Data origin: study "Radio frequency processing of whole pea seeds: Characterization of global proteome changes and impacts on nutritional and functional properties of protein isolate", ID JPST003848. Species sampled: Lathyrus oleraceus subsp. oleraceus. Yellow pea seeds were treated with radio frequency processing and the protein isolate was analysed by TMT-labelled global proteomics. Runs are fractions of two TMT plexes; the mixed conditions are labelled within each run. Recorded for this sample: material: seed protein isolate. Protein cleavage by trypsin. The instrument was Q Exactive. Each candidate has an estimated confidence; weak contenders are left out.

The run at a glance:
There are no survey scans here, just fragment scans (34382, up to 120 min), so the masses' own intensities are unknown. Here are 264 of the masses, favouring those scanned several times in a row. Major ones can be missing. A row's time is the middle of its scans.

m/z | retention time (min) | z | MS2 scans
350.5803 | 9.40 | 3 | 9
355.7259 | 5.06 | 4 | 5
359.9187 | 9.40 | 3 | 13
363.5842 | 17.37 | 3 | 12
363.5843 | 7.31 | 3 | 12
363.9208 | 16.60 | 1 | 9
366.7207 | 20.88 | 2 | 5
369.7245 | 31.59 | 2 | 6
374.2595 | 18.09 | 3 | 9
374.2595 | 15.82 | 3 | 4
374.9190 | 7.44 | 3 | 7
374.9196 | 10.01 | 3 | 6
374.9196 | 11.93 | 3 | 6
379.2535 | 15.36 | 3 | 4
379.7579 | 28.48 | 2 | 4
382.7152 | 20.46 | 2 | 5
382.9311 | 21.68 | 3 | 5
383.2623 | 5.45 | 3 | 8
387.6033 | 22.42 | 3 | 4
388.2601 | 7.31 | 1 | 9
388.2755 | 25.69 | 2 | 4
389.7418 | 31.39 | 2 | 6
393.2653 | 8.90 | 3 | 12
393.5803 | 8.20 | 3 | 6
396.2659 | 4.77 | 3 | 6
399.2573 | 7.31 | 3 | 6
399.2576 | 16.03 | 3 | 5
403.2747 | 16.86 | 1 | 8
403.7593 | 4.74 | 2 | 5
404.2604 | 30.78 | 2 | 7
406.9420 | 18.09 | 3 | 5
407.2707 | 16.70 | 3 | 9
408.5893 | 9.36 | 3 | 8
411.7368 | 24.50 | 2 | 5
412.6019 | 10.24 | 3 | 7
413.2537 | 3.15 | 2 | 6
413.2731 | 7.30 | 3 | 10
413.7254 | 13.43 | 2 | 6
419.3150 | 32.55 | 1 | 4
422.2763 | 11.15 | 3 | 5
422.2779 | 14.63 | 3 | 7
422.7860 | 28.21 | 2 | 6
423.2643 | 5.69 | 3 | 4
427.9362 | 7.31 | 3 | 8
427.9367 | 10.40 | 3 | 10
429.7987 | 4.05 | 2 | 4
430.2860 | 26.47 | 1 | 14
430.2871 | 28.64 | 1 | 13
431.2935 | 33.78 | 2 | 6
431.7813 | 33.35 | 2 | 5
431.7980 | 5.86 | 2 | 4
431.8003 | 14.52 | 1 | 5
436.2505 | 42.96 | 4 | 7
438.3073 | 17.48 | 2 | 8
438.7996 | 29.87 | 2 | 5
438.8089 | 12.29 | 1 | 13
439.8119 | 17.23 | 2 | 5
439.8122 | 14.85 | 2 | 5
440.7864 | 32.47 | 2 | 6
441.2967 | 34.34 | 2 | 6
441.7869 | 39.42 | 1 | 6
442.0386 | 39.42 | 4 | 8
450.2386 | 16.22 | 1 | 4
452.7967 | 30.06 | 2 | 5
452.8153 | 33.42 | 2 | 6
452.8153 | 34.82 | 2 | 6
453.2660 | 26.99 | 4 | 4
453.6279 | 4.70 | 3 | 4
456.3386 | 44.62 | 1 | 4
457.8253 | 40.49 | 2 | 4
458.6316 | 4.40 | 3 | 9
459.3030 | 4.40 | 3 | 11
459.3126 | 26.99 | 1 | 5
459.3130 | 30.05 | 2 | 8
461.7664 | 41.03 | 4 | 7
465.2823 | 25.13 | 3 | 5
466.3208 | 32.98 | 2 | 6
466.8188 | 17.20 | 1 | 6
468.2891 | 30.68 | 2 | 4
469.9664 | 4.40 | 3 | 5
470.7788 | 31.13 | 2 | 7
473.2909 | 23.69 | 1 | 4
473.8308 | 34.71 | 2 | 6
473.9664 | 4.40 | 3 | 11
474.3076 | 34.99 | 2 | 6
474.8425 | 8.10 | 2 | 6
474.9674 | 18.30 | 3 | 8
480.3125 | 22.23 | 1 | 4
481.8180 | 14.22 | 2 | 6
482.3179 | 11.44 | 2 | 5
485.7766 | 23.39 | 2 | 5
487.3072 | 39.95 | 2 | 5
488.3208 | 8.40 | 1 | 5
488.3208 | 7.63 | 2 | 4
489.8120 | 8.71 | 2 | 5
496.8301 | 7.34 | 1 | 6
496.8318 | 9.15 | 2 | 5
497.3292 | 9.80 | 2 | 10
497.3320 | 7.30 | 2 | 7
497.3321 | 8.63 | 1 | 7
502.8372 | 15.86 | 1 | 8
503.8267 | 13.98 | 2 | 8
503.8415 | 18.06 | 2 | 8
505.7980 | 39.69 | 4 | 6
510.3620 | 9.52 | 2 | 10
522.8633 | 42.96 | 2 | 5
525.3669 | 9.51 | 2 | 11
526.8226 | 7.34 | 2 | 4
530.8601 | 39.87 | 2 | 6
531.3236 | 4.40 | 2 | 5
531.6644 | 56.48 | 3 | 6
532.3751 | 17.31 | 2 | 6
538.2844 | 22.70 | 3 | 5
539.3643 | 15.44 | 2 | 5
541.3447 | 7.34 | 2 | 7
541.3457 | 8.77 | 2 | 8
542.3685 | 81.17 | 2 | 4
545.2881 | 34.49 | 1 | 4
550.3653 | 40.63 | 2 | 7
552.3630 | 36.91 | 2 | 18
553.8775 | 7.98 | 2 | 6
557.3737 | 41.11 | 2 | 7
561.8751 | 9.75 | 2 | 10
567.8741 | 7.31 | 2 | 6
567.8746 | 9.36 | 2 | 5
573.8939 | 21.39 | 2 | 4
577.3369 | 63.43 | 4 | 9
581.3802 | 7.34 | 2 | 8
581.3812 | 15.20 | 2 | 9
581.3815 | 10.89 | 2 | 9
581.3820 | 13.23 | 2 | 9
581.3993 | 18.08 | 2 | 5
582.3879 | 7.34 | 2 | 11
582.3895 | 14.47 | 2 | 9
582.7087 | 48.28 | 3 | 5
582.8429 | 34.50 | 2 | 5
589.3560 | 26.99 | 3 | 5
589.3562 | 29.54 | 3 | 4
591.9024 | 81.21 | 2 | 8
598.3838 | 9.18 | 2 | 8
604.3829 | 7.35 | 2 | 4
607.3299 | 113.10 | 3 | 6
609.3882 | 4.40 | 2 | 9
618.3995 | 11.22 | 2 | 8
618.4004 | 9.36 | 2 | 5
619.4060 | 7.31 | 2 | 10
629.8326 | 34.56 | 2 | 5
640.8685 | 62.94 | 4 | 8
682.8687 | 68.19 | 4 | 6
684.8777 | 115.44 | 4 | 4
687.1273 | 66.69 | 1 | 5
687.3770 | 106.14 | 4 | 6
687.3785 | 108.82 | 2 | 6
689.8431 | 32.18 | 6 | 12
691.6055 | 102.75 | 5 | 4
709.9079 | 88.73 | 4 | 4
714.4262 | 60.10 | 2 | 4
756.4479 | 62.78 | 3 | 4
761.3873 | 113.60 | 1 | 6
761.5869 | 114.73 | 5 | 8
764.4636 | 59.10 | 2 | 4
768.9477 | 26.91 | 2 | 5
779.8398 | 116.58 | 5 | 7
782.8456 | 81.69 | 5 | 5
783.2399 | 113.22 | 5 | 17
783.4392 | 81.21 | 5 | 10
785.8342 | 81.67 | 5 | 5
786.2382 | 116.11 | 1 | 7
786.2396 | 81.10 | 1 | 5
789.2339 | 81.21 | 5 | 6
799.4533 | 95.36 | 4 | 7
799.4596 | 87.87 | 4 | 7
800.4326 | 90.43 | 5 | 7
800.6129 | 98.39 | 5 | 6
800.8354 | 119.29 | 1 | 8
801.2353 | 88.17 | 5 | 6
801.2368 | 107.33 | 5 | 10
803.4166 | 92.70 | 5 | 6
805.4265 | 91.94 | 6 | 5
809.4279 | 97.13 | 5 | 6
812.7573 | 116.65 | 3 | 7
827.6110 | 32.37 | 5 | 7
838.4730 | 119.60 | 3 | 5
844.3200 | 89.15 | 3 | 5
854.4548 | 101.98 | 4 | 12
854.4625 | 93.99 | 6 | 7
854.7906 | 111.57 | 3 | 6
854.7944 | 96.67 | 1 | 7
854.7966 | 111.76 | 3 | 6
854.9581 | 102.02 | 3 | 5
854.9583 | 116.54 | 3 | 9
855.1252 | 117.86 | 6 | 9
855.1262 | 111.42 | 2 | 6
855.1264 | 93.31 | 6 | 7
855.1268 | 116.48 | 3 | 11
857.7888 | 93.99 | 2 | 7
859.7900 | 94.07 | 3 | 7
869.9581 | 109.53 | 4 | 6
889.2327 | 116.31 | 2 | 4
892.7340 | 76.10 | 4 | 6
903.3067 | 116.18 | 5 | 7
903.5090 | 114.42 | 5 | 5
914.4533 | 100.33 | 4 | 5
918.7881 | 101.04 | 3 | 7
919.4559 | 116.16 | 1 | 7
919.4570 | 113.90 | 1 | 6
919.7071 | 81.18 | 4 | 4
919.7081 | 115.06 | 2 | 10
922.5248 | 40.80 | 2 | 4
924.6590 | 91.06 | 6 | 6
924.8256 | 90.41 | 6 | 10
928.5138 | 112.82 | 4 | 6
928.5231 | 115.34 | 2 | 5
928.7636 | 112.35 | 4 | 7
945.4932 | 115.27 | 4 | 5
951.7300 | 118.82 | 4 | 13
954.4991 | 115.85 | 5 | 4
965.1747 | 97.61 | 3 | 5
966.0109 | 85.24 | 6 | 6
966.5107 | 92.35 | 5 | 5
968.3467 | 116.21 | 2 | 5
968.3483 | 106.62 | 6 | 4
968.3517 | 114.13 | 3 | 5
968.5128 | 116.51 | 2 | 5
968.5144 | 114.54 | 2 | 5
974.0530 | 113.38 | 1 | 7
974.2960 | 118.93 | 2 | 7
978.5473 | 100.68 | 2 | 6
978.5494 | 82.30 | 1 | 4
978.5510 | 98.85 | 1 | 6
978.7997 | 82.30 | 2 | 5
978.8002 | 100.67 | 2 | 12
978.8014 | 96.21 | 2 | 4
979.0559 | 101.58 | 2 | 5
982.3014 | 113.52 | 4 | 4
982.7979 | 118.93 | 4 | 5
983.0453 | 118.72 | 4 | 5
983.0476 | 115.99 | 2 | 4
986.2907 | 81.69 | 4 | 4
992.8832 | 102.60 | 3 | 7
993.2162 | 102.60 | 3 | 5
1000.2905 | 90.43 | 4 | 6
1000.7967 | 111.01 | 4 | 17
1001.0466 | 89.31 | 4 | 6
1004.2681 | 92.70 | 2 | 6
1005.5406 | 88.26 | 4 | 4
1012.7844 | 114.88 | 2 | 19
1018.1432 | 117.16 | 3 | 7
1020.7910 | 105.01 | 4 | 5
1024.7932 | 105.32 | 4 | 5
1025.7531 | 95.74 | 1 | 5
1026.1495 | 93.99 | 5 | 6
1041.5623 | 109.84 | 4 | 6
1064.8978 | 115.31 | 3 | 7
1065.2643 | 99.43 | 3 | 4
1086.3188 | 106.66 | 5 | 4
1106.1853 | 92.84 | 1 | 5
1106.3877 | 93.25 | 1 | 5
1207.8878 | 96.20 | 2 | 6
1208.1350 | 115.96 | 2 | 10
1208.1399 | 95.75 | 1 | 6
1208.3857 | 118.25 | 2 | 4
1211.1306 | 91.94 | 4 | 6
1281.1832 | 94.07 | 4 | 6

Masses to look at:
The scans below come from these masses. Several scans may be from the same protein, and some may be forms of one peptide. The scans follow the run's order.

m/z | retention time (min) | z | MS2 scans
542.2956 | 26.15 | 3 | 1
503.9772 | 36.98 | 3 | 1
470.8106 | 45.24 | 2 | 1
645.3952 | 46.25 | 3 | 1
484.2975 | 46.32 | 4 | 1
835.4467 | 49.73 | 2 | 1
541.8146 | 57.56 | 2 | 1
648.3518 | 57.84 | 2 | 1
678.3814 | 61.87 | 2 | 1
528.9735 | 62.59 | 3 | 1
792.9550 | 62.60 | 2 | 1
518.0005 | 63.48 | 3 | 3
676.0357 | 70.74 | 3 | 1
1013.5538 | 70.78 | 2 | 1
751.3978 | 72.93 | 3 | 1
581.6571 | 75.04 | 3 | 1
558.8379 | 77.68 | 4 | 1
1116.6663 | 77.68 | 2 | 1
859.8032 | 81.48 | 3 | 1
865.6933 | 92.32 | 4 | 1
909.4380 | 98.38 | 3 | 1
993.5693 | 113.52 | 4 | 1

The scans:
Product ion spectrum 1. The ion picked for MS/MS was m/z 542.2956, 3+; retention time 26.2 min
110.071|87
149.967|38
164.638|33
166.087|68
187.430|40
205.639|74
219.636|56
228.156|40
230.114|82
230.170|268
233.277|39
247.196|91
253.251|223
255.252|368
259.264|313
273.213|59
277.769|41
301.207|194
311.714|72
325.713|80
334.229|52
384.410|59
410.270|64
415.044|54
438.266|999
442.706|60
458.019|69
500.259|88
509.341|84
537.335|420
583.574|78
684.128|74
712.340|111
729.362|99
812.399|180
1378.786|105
Ions assigned: y2 +PN = 230.114, y4 +NR = 500.259, y7 +GAT = 729.362, b1 +[TMT6plex]-A = 301.207, b2 +H = 438.266, b2(2+) = 219.636, b3 +V = 537.335, b4(2+) +I = 325.713, y7-17 = 712.340, y8-64 = 812.399, a1 = 273.213, a2 = 410.270, a3 = 509.341, imm H = 110.071, tag ion = 230.170
Peptide call: [TMT6plex]-AHVIVM[Oxidation]GATNRPN
ID confidence: 0.99

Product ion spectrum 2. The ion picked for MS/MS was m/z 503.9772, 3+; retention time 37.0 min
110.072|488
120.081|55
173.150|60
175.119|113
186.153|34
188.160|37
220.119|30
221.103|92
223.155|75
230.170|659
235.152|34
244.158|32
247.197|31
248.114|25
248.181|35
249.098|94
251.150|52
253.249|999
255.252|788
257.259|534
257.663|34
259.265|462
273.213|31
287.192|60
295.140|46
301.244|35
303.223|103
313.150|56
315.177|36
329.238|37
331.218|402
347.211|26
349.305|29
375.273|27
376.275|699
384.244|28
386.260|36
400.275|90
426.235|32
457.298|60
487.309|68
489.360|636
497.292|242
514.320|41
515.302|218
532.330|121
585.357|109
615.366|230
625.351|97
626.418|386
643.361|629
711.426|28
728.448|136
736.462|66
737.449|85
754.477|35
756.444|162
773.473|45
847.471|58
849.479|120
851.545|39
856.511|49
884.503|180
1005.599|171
Ions assigned: y1 +K[TMT6plex] = 376.275, y2 +L = 489.360, y3 +H = 626.418, y4 +Q = 754.477, b1 +[TMT6plex]-T = 331.218, b3 +PS = 515.302, b4 +Q = 643.361, b5 +L = 756.444, b6 +Q = 884.503, y4-18 = 736.462, y4-17 = 737.449, b3-18 = 497.292, b4-18 = 625.351, a1 = 303.223, a2 = 400.275, a3 = 487.309, a4 = 615.366, a5 = 728.448, a6 = 856.511, HL-28 internal = 223.155, HL internal = 251.150, PSQ-18 internal = 295.140, PSQ internal = 313.150, PSQL internal = 426.235, imm H = 110.072, tag ion = 230.170
Peptide call: [TMT6plex]-TPSQLQHLK[TMT6plex]
ID confidence: 0.99

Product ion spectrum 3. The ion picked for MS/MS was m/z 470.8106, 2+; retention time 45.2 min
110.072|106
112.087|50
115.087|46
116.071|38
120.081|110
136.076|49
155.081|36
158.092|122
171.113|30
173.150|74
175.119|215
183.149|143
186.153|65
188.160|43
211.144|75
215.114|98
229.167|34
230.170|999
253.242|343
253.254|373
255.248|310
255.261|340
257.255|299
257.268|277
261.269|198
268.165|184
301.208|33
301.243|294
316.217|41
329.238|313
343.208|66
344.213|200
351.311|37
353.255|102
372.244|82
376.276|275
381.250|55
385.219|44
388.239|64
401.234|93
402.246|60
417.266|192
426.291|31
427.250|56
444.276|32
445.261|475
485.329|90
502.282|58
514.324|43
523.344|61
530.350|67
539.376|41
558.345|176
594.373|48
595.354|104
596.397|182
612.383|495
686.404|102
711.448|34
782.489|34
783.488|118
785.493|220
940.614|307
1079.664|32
Ions assigned: y1 +R = 175.119, y4 +GIG = 402.246, y6 +PI = 612.383, b1 +[TMT6plex]-V = 329.238, b2 +P = 426.291, b3 +I = 539.376, b4 +G = 596.397, y1-17 = 158.092, y2-17 = 215.114, y4-17 = 385.219, y6-17 = 595.354, a1 = 301.243, precursor = 940.614, PIG internal = 268.165, PIGI internal = 381.250, imm R-17 = 112.087, tag ion = 230.170
Peptide call: [TMT6plex]-VPIGIGR
ID confidence: 0.98

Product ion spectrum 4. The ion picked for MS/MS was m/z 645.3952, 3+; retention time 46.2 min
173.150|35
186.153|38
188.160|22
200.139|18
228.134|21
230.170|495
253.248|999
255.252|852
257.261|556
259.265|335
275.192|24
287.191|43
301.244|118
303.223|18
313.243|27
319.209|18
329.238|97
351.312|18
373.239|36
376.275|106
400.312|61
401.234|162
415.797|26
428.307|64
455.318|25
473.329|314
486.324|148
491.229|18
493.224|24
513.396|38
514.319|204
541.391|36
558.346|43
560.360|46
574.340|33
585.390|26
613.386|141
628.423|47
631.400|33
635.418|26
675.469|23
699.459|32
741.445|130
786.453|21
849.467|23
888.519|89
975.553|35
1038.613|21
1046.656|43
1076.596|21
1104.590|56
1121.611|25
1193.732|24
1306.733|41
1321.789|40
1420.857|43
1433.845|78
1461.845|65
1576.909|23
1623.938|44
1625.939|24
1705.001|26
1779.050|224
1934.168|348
Ions assigned: y1 +K[TMT6plex] = 376.275, y2 +P = 473.329, y3(2+) +K[TMT6plex] = 415.797, y5 +SE = 1046.656, y6 +F = 1193.732, y7 +Q = 1321.789, y8 +V = 1420.857, b1 +[TMT6plex]-G = 287.191, b2 +N = 401.234, b3 +I = 514.319, b4 +V = 613.386, b5 +Q = 741.445, b6 +F = 888.519, b7 +S = 975.553, b8 +E = 1104.590, b9 +K[TMT6plex] = 1461.845, y2-18 = 455.318, a2 = 373.239, a3 = 486.324, a4 = 585.390, a8 = 1076.596, a9 = 1433.845, precursor = 1934.168, SEK[TMT6plex] internal = 574.340, tag ion = 230.170
Peptide call: [TMT6plex]-GNIVQFSEK[TMT6plex]PK[TMT6plex]
ID confidence: 0.99

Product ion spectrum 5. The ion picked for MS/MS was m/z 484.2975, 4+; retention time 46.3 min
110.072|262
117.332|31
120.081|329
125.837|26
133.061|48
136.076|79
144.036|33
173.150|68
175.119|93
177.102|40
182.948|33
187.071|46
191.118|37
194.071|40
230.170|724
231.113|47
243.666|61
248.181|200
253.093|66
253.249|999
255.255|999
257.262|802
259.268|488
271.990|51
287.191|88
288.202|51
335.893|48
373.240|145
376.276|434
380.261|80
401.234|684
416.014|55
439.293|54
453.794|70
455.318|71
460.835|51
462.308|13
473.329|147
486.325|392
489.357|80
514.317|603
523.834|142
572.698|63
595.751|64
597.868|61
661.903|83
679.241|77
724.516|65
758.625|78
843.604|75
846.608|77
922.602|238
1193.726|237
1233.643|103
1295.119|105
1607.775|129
Same neutral mass as scan 4, at another charge and at about the same time. The peaks in common include that scan's b1, b2, b3, y1, y2 and y6.
Ions assigned: y1 +K[TMT6plex] = 376.276, y2 +P = 473.329, y5(2+) +SEK[TMT6plex] = 523.834, y6 +F = 1193.726, b1 +[TMT6plex]-G = 287.191, b2 +N = 401.234, b3 +I = 514.317, y2-18 = 455.318, a2 = 373.240, a3 = 486.325, imm F = 120.081, tag ion = 230.170
Peptide call: [TMT6plex]-GNIVQFSEK[TMT6plex]PK[TMT6plex]
ID confidence: 0.99

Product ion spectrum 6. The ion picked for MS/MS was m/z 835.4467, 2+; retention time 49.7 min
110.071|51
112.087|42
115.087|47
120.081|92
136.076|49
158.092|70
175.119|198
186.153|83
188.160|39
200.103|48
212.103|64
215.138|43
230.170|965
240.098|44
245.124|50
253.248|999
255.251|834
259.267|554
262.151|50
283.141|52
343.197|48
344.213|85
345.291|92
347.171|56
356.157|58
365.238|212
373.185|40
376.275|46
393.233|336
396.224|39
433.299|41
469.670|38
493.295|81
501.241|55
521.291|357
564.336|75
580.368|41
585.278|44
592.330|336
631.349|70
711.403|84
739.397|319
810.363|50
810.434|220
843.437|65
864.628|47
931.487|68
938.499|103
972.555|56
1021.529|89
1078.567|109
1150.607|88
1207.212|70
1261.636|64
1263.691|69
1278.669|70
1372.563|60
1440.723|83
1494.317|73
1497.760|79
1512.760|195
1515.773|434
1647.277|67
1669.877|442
Ions assigned: y1 +R = 175.119, y2 +S = 262.151, y5 +LQQ = 631.349, y8 +AQT = 931.487, y9 +F = 1078.567, b1 +[TMT6plex]-Y = 393.233, b2 +Q = 521.291, b3 +A = 592.330, b4 +F = 739.397, b5 +A = 810.434, b6 +Q = 938.499, y1-17 = 158.092, y2-17 = 245.124, y3-17 = 373.185, y4-17 = 501.241, y7-17 = 843.437, b7-18 = 1021.529, a1 = 365.238, a2 = 493.295, a3 = 564.336, a4 = 711.403, precursor = 1669.877, QTL internal = 343.197, QAF internal = 347.171, imm R-17 = 112.087, imm F = 120.081, imm Y = 136.076, tag ion = 230.170
Peptide call: [TMT6plex]-YQAFAQTLQQSR
ID confidence: 0.99

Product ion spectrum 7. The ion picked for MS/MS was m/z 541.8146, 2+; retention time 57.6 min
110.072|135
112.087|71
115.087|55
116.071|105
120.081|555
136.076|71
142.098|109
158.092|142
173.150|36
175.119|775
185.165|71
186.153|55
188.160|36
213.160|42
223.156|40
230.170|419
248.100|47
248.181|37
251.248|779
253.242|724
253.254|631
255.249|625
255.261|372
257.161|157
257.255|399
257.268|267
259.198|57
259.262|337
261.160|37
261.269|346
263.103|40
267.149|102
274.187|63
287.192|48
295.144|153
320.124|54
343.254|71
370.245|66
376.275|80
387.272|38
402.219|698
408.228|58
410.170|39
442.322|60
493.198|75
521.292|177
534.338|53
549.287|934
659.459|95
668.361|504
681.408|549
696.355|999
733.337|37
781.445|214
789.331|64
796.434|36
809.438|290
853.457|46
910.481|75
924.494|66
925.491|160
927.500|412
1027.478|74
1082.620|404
Ions assigned: y1 +R = 175.119, y2 +V = 274.187, y3 +L = 387.272, y4 +F = 534.338, y5 +F = 681.408, y6 +D = 796.434, b1 +[TMT6plex]-G = 287.192, b2 +D = 402.219, b3 +F = 549.287, b4 +F = 696.355, b5 +L = 809.438, y1-17 = 158.092, y2-17 = 257.161, y3-17 = 370.245, a1 = 259.198, a3 = 521.292, a4 = 668.361, a5 = 781.445, precursor = 1082.620, FFL internal = 408.228, DFF internal = 410.170, imm R-17 = 112.087, imm F = 120.081, tag ion = 230.170
Peptide call: [TMT6plex]-GDFFLVR
ID confidence: 0.99

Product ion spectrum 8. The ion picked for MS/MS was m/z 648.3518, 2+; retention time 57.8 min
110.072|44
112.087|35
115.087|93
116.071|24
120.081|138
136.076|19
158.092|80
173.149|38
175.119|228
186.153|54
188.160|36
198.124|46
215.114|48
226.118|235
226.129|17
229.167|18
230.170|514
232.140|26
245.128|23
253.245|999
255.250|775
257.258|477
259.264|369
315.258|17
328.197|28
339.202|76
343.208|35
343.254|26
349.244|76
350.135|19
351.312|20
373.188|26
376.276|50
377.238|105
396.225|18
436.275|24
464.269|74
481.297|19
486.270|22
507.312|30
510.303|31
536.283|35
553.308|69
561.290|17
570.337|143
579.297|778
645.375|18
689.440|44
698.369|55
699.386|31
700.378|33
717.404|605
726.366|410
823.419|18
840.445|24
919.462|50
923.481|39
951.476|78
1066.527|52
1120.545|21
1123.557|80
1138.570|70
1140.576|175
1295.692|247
Ions assigned: y1 +R = 175.119, y2 +G = 232.140, y5 +PQL = 570.337, y6 +F = 717.404, y8 +SD = 919.462, b1 +[TMT6plex]-F = 377.238, b2 +S = 464.269, b3 +D = 579.297, b4 +F = 726.366, b5 +P = 823.419, b6 +Q = 951.476, y1-17 = 158.092, y2-17 = 215.114, y3-17 = 328.197, y5-17 = 553.308, y6-17 = 700.378, b3-18 = 561.290, a1 = 349.244, a2 = 436.275, a4 = 698.369, a6 = 923.481, precursor = 1295.692, PQL internal = 339.202, SDF internal = 350.135, FPQ internal = 373.188, PQLG internal = 396.225, FPQL internal = 486.270, imm R-17 = 112.087, imm F = 120.081, tag ion = 230.170
Peptide call: [TMT6plex]-FSDFPQLGR
ID confidence: 0.99

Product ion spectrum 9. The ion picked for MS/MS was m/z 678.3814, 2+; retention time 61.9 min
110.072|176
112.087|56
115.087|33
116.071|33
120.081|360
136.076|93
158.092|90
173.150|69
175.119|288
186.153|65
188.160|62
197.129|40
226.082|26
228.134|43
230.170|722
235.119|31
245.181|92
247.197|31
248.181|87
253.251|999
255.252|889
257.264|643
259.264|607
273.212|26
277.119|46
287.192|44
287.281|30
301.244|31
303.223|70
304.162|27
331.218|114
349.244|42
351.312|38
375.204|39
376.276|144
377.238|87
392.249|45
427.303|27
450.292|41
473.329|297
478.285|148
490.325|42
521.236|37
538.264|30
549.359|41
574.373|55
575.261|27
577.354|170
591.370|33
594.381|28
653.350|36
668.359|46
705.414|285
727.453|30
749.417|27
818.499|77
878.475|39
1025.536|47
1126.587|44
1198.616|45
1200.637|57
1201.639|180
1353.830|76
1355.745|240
Ions assigned: y1 +R = 175.119, y2 +E = 304.162, y4 +FS = 538.264, y7 +VQI = 878.475, y8 +F = 1025.536, b1 +[TMT6plex]-T = 331.218, b2 +F = 478.285, b3 +V = 577.354, b4 +Q = 705.414, b5 +I = 818.499, y1-17 = 158.092, y4-17 = 521.236, a1 = 303.223, a2 = 450.292, a3 = 549.359, precursor = 1355.745, FVQ internal = 375.204, imm R-17 = 112.087, imm F = 120.081, tag ion = 230.170
Peptide call: [TMT6plex]-TFVQIFSER
ID confidence: 0.99

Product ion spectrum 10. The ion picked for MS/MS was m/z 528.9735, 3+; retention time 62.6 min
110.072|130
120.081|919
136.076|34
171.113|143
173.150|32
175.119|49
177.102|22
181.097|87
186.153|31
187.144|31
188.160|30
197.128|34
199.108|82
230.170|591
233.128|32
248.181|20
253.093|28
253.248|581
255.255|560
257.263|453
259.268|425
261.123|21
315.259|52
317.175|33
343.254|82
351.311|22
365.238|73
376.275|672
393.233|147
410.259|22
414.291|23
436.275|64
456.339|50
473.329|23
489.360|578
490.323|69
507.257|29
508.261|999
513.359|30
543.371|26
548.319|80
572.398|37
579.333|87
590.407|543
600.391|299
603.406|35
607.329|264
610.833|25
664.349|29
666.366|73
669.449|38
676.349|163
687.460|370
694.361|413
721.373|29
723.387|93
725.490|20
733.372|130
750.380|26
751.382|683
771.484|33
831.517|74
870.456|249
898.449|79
Ions assigned: y1 +K[TMT6plex] = 376.275, y2 +L = 489.360, y3 +T = 590.407, y4 +P = 687.460, b1 +[TMT6plex]-Y = 393.233, b2 +D = 508.261, b3 +V = 607.329, b4 +S = 694.361, b5 +G = 751.382, b6 +F = 898.449, y3-18 = 572.398, y4-18 = 669.449, b4-18 = 676.349, b5-18 = 733.372, a1 = 365.238, a3 = 579.333, a4 = 666.366, a5 = 723.387, a6 = 870.456, PT-28 internal = 171.113, PT-18 internal = 181.097, PT internal = 199.108, imm F = 120.081, imm Y = 136.076, tag ion = 230.170
Peptide call: [TMT6plex]-YDVSGFPTLK[TMT6plex]
ID confidence: 0.99

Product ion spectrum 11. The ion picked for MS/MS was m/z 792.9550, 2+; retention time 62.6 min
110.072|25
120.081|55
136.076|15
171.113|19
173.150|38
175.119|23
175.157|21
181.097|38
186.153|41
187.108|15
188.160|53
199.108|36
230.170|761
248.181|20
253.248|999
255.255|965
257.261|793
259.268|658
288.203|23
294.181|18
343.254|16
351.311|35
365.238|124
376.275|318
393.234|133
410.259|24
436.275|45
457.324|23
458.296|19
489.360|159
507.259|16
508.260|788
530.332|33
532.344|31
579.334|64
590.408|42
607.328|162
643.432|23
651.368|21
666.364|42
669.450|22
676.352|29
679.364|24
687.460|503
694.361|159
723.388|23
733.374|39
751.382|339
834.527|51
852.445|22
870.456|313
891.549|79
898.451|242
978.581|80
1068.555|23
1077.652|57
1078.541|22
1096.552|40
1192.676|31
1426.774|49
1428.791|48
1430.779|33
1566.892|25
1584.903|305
Same neutral mass as scan 10, at another charge and at about the same time. The peaks in common include scan 10's b3, b4, b5, b6, y1, y2, y3 and y4.
Ions assigned: y1 +K[TMT6plex] = 376.275, y2 +L = 489.360, y3 +T = 590.408, y4 +P = 687.460, y5 +F = 834.527, y6 +G = 891.549, y7 +S = 978.581, y8 +V = 1077.652, y9 +D = 1192.676, b1 +[TMT6plex]-Y = 393.234, b2 +D = 508.260, b3 +V = 607.328, b4 +S = 694.361, b5 +G = 751.382, b6 +F = 898.451, b8 +PT = 1096.552, y4-18 = 669.450, b4-18 = 676.352, b5-18 = 733.374, b8-18 = 1078.541, a1 = 365.238, a3 = 579.334, a4 = 666.364, a5 = 723.388, a6 = 870.456, a8 = 1068.555, precursor = 1584.903, imm F = 120.081, imm Y = 136.076, tag ion = 230.170
Peptide call: [TMT6plex]-YDVSGFPTLK[TMT6plex]
ID confidence: 0.99

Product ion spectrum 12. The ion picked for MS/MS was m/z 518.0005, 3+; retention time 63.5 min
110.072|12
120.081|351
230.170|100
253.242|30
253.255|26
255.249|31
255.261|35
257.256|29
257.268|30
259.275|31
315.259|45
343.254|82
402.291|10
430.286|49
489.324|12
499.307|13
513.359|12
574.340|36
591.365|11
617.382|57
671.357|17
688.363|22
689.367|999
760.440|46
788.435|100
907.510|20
Ions assigned: none
Peptide call: no confident match

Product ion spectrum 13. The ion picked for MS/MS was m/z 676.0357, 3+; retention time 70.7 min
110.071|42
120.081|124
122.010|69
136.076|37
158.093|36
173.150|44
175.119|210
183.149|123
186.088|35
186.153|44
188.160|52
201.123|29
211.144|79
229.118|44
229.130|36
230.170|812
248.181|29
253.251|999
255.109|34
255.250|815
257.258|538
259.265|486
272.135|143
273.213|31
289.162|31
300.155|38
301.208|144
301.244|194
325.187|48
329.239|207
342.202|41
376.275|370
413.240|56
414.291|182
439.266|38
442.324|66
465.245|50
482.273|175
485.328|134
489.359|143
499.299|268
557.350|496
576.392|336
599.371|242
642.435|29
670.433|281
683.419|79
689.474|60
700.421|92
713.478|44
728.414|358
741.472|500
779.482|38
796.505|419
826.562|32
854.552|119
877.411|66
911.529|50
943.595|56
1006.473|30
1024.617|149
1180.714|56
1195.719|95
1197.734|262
Ions assigned: y1 +K[+229.1629] = 376.275, y2 +I = 489.359, y3 +S = 576.392, y4 +I = 689.474, b1 +[+229.1629]-A = 301.208, b2 +I = 414.291, b3 +A = 485.328, b4 +N = 599.371, b5 +E = 728.414, b6 +C[+45.9877] = 877.411, a1 = 273.213, a5 = 700.421, imm F = 120.081, tag ion = 230.170
Peptide call: [+229.1629]-AIANEC[+45.9877]QANFISIK[+229.1629]
ID confidence: 0.90

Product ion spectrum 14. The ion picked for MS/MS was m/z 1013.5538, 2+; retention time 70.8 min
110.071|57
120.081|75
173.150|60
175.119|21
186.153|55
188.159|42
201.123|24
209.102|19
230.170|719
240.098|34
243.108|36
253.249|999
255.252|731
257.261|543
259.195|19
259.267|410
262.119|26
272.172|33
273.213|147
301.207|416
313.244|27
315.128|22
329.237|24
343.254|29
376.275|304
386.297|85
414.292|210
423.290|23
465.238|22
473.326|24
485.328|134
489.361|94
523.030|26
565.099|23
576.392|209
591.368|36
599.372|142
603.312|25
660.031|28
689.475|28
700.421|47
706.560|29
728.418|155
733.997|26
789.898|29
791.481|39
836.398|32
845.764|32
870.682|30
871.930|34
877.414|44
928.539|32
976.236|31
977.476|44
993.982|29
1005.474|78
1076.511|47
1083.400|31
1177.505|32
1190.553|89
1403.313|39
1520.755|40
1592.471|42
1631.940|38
Same neutral mass as scan 13, at another charge and at about the same time. Shared peaks include that scan's b3, b4, b5, b6, y1, y2, y3 and y4.
Ions assigned: y1 +K[+229.1629] = 376.275, y2 +I = 489.361, y3 +S = 576.392, y4 +I = 689.475, b1 +[+229.1629]-A = 301.207, b2 +I = 414.292, b3 +A = 485.328, b4 +N = 599.372, b5 +E = 728.418, b6 +C[+45.9877] = 877.414, b7 +Q = 1005.474, b8 +A = 1076.511, b9 +N = 1190.553, a1 = 273.213, a2 = 386.297, a5 = 700.421, a7 = 977.476, ANE internal = 315.128, imm F = 120.081, tag ion = 230.170
Peptide call: [+229.1629]-AIANEC[+45.9877]QANFISIK[+229.1629]
ID confidence: 0.90

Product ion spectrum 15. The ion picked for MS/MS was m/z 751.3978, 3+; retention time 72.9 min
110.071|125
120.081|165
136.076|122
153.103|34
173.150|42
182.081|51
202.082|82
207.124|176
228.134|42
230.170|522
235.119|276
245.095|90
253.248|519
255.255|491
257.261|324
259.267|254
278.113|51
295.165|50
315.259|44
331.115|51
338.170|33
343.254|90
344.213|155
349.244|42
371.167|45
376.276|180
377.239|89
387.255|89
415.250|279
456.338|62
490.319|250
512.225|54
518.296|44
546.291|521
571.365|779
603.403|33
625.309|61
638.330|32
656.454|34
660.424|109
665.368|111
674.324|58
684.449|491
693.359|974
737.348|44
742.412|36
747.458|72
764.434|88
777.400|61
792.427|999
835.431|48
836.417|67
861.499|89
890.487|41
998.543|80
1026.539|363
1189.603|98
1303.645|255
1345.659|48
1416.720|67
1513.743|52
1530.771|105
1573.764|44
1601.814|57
Ions assigned: y1 +K[+229.1629] = 376.276, y2 +N = 490.319, y3 +I = 603.403, y4 +G = 660.424, y5 +S = 747.458, y6 +N = 861.499, b1 +[+229.1629]-L = 343.254, b2 +I = 456.338, b3 +D = 571.365, b4 +I = 684.449, a1 = 315.259, a4 = 656.454, tag ion = 230.170
Peptide call: [+229.1629]-LIDIPM[+15.9949]SNC[+45.9877]INSGINK[+229.1629]
ID confidence: 0.90

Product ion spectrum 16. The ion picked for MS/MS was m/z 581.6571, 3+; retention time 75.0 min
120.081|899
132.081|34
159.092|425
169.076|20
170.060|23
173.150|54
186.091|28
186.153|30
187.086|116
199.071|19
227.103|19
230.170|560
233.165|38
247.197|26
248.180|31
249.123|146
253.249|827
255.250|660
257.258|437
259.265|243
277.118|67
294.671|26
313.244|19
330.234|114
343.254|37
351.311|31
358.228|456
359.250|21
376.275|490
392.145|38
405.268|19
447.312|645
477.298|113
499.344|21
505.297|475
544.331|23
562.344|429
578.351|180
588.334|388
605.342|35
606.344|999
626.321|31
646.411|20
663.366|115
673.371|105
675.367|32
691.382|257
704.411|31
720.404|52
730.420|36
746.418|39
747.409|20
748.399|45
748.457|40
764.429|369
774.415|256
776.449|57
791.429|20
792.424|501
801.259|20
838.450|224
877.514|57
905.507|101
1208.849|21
Ions assigned: y1 +K[TMT6plex] = 376.275, y2 +A = 447.312, y3 +D = 562.344, y4 +E = 691.382, y5 +F = 838.450, b1 +[TMT6plex]-Q = 358.228, b2 +F = 505.297, b3 +T = 606.344, b4 +W = 792.424, b5 +I = 905.507, y1-17 = 359.250, y3-18 = 544.331, y4-18 = 673.371, b3-18 = 588.334, b4-18 = 774.415, a1 = 330.234, a2 = 477.298, a3 = 578.351, a4 = 764.429, a5 = 877.514, FT internal = 249.123, FE internal = 277.118, FED internal = 392.145, imm F = 120.081, imm W = 159.092, tag ion = 230.170
Peptide call: [TMT6plex]-QFTWIFEDAK[TMT6plex]
ID confidence: 0.99

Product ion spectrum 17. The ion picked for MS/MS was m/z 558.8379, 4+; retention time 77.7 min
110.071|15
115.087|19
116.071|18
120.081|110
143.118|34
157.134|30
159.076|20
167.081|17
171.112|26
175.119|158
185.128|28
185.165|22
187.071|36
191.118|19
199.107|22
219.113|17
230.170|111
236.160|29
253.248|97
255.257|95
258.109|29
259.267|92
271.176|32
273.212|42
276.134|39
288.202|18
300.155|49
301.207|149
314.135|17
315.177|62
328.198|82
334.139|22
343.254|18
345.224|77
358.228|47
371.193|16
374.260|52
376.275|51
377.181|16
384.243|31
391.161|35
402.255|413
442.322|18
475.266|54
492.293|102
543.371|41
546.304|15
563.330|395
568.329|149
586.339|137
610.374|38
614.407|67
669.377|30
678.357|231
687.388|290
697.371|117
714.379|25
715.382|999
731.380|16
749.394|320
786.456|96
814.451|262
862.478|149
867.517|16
Ions assigned: y1 +K[TMT6plex] = 376.275, y3 +SF = 610.374, b1 +[TMT6plex]-I = 343.254, b2 +V = 442.322, b3 +T = 543.371, b4 +A = 614.407, b7-18 = 867.517, imm F = 120.081, tag ion = 230.170
Peptide call: [TMT6plex]-IVTAPSSVVVLTPESFK[TMT6plex]
ID confidence: 0.90

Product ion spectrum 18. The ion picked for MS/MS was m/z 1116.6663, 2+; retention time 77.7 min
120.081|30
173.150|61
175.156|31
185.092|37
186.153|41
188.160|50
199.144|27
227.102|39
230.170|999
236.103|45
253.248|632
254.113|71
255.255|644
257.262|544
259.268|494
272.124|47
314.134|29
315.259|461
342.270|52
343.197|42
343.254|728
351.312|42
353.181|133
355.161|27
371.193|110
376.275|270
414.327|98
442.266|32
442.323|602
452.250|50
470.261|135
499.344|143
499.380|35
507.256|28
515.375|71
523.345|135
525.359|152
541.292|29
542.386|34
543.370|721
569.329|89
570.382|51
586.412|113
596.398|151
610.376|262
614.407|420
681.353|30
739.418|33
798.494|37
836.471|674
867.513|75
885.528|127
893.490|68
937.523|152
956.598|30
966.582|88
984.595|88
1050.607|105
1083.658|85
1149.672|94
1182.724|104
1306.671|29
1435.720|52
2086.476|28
The same neutral mass as scan 17, at another charge and at about the same time. Recurring here: that scan's b1, b2, b3, b4, y1 and y3.
Ions assigned: y1 +K[TMT6plex] = 376.275, y2 +F = 523.345, y3 +S = 610.376, y4 +E = 739.418, y5 +P = 836.471, y6 +T = 937.523, y7 +L = 1050.607, y8 +V = 1149.672, b1 +[TMT6plex]-I = 343.254, b2 +V = 442.323, b3 +T = 543.370, b4 +A = 614.407, b6 +PS = 798.494, b7 +S = 885.528, b8 +V = 984.595, b9 +V = 1083.658, b10 +V = 1182.724, b3-18 = 525.359, b4-18 = 596.398, b7-18 = 867.513, b8-18 = 966.582, a1 = 315.259, a2 = 414.327, a3 = 515.375, a4 = 586.412, a8 = 956.598, PS internal = 185.092, VV internal = 199.144, PE internal = 227.102, PSS-18 internal = 254.113, PSS internal = 272.124, PES internal = 314.134, PSSV internal = 371.193, PSSVV internal = 470.261, PSSVVV internal = 569.329, imm F = 120.081, tag ion = 230.170
Peptide call: [TMT6plex]-IVTAPSSVVVLTPESFK[TMT6plex]
ID confidence: 0.99

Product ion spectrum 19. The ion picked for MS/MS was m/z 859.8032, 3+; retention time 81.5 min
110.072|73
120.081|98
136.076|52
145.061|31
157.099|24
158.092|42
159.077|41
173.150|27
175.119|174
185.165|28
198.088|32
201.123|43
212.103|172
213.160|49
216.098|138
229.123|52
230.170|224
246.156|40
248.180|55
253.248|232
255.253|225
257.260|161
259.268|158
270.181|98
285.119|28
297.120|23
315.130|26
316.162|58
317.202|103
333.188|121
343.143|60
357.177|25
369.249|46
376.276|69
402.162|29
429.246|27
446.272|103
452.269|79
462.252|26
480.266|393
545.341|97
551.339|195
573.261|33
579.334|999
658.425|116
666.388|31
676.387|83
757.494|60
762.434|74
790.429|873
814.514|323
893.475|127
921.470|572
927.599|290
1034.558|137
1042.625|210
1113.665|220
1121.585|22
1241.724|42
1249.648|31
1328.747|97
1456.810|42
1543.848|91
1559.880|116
Ions assigned: y1 +R = 175.119, y2 +A = 246.156, y3 +S = 333.188, y4 +I = 446.272, y5 +V = 545.341, y6 +L = 658.425, y7 +V = 757.494, y8 +G = 814.514, y9 +I = 927.599, y10 +D = 1042.625, y11 +A = 1113.665, y12 +Q = 1241.724, y13 +S = 1328.747, y15 +GA = 1456.810, y16 +S = 1543.848, b1 +[TMT6plex]-S = 317.202, b2 +Y = 480.266, b3 +V = 579.334, b4 +P = 676.387, b5 +N = 790.429, b6 +M = 921.470, b7 +I = 1034.558, b8 +S = 1121.585, b10 +GA = 1249.648, y1-17 = 158.092, y3-17 = 316.162, y4-17 = 429.246, b2-18 = 462.252, a2 = 452.269, a3 = 551.339, a5 = 762.434, a6 = 893.475, SG internal = 145.061, GV internal = 157.099, AS internal = 159.077, VL-28 internal = 185.165, SQ-18 internal = 198.088, IS internal = 201.123, PN internal = 212.103, VL internal = 213.160, SQ internal = 216.098, IGV internal = 270.181, QAD internal = 315.130, PNM internal = 343.143, ADIG internal = 357.177, GVLV internal = 369.249, SQAD internal = 402.162, imm Y = 136.076, tag ion = 230.170
Peptide call: [TMT6plex]-SYVPNMISGASQADIGVLVISAR
ID confidence: 0.99

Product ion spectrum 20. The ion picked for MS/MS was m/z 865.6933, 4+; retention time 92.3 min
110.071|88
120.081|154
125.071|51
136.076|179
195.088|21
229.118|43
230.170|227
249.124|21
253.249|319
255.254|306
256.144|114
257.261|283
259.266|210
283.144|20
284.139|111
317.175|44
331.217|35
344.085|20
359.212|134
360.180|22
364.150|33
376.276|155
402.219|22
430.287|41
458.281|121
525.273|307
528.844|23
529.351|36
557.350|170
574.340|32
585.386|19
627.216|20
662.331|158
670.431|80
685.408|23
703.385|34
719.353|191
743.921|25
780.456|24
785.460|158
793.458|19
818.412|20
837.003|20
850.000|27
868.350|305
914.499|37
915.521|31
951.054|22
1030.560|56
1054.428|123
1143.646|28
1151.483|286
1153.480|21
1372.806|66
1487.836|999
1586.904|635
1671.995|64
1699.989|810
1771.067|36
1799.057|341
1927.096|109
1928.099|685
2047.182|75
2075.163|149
Ions assigned: y1 +K[+229.1629] = 376.276, y2 +C[+45.9877] = 525.273, y3 +H = 662.331, y4 +G = 719.353, y4(2+) = 360.180, y5 +C[+45.9877] = 868.350, y6 +W = 1054.428, y7 +P = 1151.483, b1 +[+229.1629]-E = 359.212, b2 +V = 458.281, b3 +V = 557.350, b4 +L = 670.431, b5 +D = 785.460, b6 +E = 914.499, b8 +TK[+229.1629] = 1372.806, b9 +D = 1487.836, b10 +V = 1586.904, b11 +L = 1699.989, b12 +V = 1799.057, b13 +E = 1928.099, b14 +F = 2075.163, a1 = 331.217, a2 = 430.287, a3 = 529.351, a11 = 1671.995, a12 = 1771.067, a14 = 2047.182, GH internal = 195.088, LD internal = 229.118, PW-28 internal = 256.144, PW internal = 284.139, C[+45.9877]GH internal = 344.085, TK[+229.1629]D internal = 574.340, PWC[+45.9877]GH internal = 627.216, DETK[+229.1629] internal = 703.385, imm H = 110.071, imm F = 120.081, imm Y = 136.076, tag ion = 230.170
Peptide call: [+229.1629]-EVVLDETK[+229.1629]DVLVEFYAPWC[+45.9877]GHC[+45.9877]K[+229.1629]
ID confidence: 0.90

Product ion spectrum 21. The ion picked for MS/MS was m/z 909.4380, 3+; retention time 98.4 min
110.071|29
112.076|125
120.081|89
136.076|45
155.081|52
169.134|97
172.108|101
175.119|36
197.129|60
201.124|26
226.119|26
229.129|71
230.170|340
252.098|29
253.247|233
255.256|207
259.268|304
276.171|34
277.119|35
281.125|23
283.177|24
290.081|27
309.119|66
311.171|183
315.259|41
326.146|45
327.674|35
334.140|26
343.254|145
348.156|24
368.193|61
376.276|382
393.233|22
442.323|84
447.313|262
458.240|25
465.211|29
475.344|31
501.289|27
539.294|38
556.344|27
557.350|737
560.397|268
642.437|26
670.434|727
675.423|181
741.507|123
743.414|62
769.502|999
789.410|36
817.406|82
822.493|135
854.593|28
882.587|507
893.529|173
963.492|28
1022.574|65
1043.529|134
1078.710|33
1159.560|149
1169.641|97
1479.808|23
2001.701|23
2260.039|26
Ions assigned: y1 +R = 175.119, b4(2+) = 327.674, b5 +Y = 817.406, b9 = 1159.560, a5 = 789.410, imm H = 110.071, imm Y = 136.076, tag ion = 230.170
Peptide call: [+229.1629]-ETHGYVGADLAALC[+45.9877]TEAALQC[+45.9877]IR
ID confidence: 0.60

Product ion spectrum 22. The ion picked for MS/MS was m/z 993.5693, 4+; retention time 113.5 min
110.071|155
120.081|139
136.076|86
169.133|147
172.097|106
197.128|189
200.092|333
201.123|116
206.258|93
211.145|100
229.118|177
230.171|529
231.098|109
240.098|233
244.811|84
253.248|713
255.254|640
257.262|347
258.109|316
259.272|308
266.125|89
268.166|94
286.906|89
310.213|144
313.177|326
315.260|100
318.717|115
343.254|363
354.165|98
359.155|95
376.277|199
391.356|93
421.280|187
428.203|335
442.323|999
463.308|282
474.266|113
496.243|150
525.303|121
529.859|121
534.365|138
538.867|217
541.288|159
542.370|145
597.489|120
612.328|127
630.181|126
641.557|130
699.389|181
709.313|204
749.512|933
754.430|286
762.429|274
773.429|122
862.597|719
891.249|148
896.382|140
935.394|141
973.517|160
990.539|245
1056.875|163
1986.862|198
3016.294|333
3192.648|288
Ions assigned: y1 +K[TMT6plex] = 376.277, y2 +S = 463.308, y5 +ANN = 762.429, y7 +LD = 990.539, b1 +[TMT6plex]-L = 343.254, b2 +V = 442.323, b5 +PPL = 749.512, b6 +I = 862.597, y7-17 = 973.517, a1 = 315.260, AAD internal = 258.109, TEQ internal = 359.155, PPLI internal = 421.280, PPLII internal = 534.365, imm H = 110.071, tag ion = 230.171
Peptide call: [TMT6plex]-LVPPLIITEQEIEQAADILSQTLHVLDANNSK[TMT6plex]
ID confidence: 0.90

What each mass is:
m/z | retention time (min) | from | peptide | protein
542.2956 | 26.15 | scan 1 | [TMT6plex]-AHVIVM[Oxidation]GATNRPN | Cell division control protein 48 E (A0A9D5A326)
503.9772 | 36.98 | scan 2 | [TMT6plex]-TPSQLQHLK[TMT6plex] | Annexin (A0A9D5BE94)
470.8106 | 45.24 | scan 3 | [TMT6plex]-VPIGIGR | agpl
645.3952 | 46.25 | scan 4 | [TMT6plex]-GNIVQFSEK[TMT6plex]PK[TMT6plex] | agpl
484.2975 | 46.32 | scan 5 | [TMT6plex]-GNIVQFSEK[TMT6plex]PK[TMT6plex] | agpl
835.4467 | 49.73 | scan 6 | [TMT6plex]-YQAFAQTLQQSR | Cell division control protein 48 E (A0A9D5A326)
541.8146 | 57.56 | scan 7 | [TMT6plex]-GDFFLVR | Cell division control protein 48 E (A0A9D5A326)
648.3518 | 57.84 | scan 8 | [TMT6plex]-FSDFPQLGR | Tr-type G domain-containing protein (A0A9D4ZTZ6)
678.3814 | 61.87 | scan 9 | [TMT6plex]-TFVQIFSER | Annexin (A0A9D5BE94)
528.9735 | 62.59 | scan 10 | [TMT6plex]-YDVSGFPTLK[TMT6plex] | protein disulfide-isomerase (A0A9D4WBQ9)
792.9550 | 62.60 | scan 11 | [TMT6plex]-YDVSGFPTLK[TMT6plex] | protein disulfide-isomerase (A0A9D4WBQ9)
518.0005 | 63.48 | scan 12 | unknown | -
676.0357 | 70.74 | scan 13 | [+229.1629]-AIANEC[+45.9877]QANFISIK[+229.1629] | Cell division control protein 48 E (A0A9D5A326)
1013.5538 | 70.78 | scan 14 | [+229.1629]-AIANEC[+45.9877]QANFISIK[+229.1629] | Cell division control protein 48 E (A0A9D5A326)
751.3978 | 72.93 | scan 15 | [+229.1629]-LIDIPM[+15.9949]SNC[+45.9877]INSGINK[+229.1629] | agpl
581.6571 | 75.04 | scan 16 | [TMT6plex]-QFTWIFEDAK[TMT6plex] | agpl
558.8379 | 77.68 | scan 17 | [TMT6plex]-IVTAPSSVVVLTPESFK[TMT6plex] | protein disulfide-isomerase (A0A9D4WBQ9)
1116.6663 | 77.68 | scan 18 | [TMT6plex]-IVTAPSSVVVLTPESFK[TMT6plex] | protein disulfide-isomerase (A0A9D4WBQ9)
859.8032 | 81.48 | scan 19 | [TMT6plex]-SYVPNMISGASQADIGVLVISAR | Tr-type G domain-containing protein (A0A9D4ZTZ6)
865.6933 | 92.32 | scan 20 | [+229.1629]-EVVLDETK[+229.1629]DVLVEFYAPWC[+45.9877]GHC[+45.9877]K[+229.1629] | protein disulfide-isomerase (A0A9D4WBQ9)
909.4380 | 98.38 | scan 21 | [+229.1629]-ETHGYVGADLAALC[+45.9877]TEAALQC[+45.9877]IR (uncertain) | Cell division control protein 48 E (A0A9D5A326), if the peptide is right
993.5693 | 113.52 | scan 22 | [TMT6plex]-LVPPLIITEQEIEQAADILSQTLHVLDANNSK[TMT6plex] | acetylornithine transaminase (A0A9D5B529)

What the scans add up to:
- Scans 1, 6, 7, 13 and 14: 4 peptides of Cell division control protein 48 E (KIW84_061976, A0A9D5A326). These scans cover residues 154-160, 343-355, 534-547 and 760-771 of its 808 residues. Scan 21 may belong here too.
- Scans 2 and 9: 2 peptides of Annexin (KIW84_010728, A0A9D5BE94). These scans cover residues 113-121 and 188-196 of its 315 residues.
- Scans 3, 4, 5, 15 and 16: 4 peptides of Glucose-1-phosphate adenylyltransferase (agpl, A0A1Z2TIV8). These scans cover residues 108-123, 181-190, 248-258 and 443-449 of its 507 residues.
- Scans 8 and 19: 2 peptides of Tr-type G domain-containing protein (KIW84_070137, A0A9D4ZTZ6). These scans cover residues 180-202 and 488-496 of its 514 residues.
- Scans 10, 11, 17, 18 and 20: 3 peptides of protein disulfide-isomerase (KIW84_064444, A0A9D4WBQ9). These scans cover residues 140-179 and 215-224 of its 362 residues.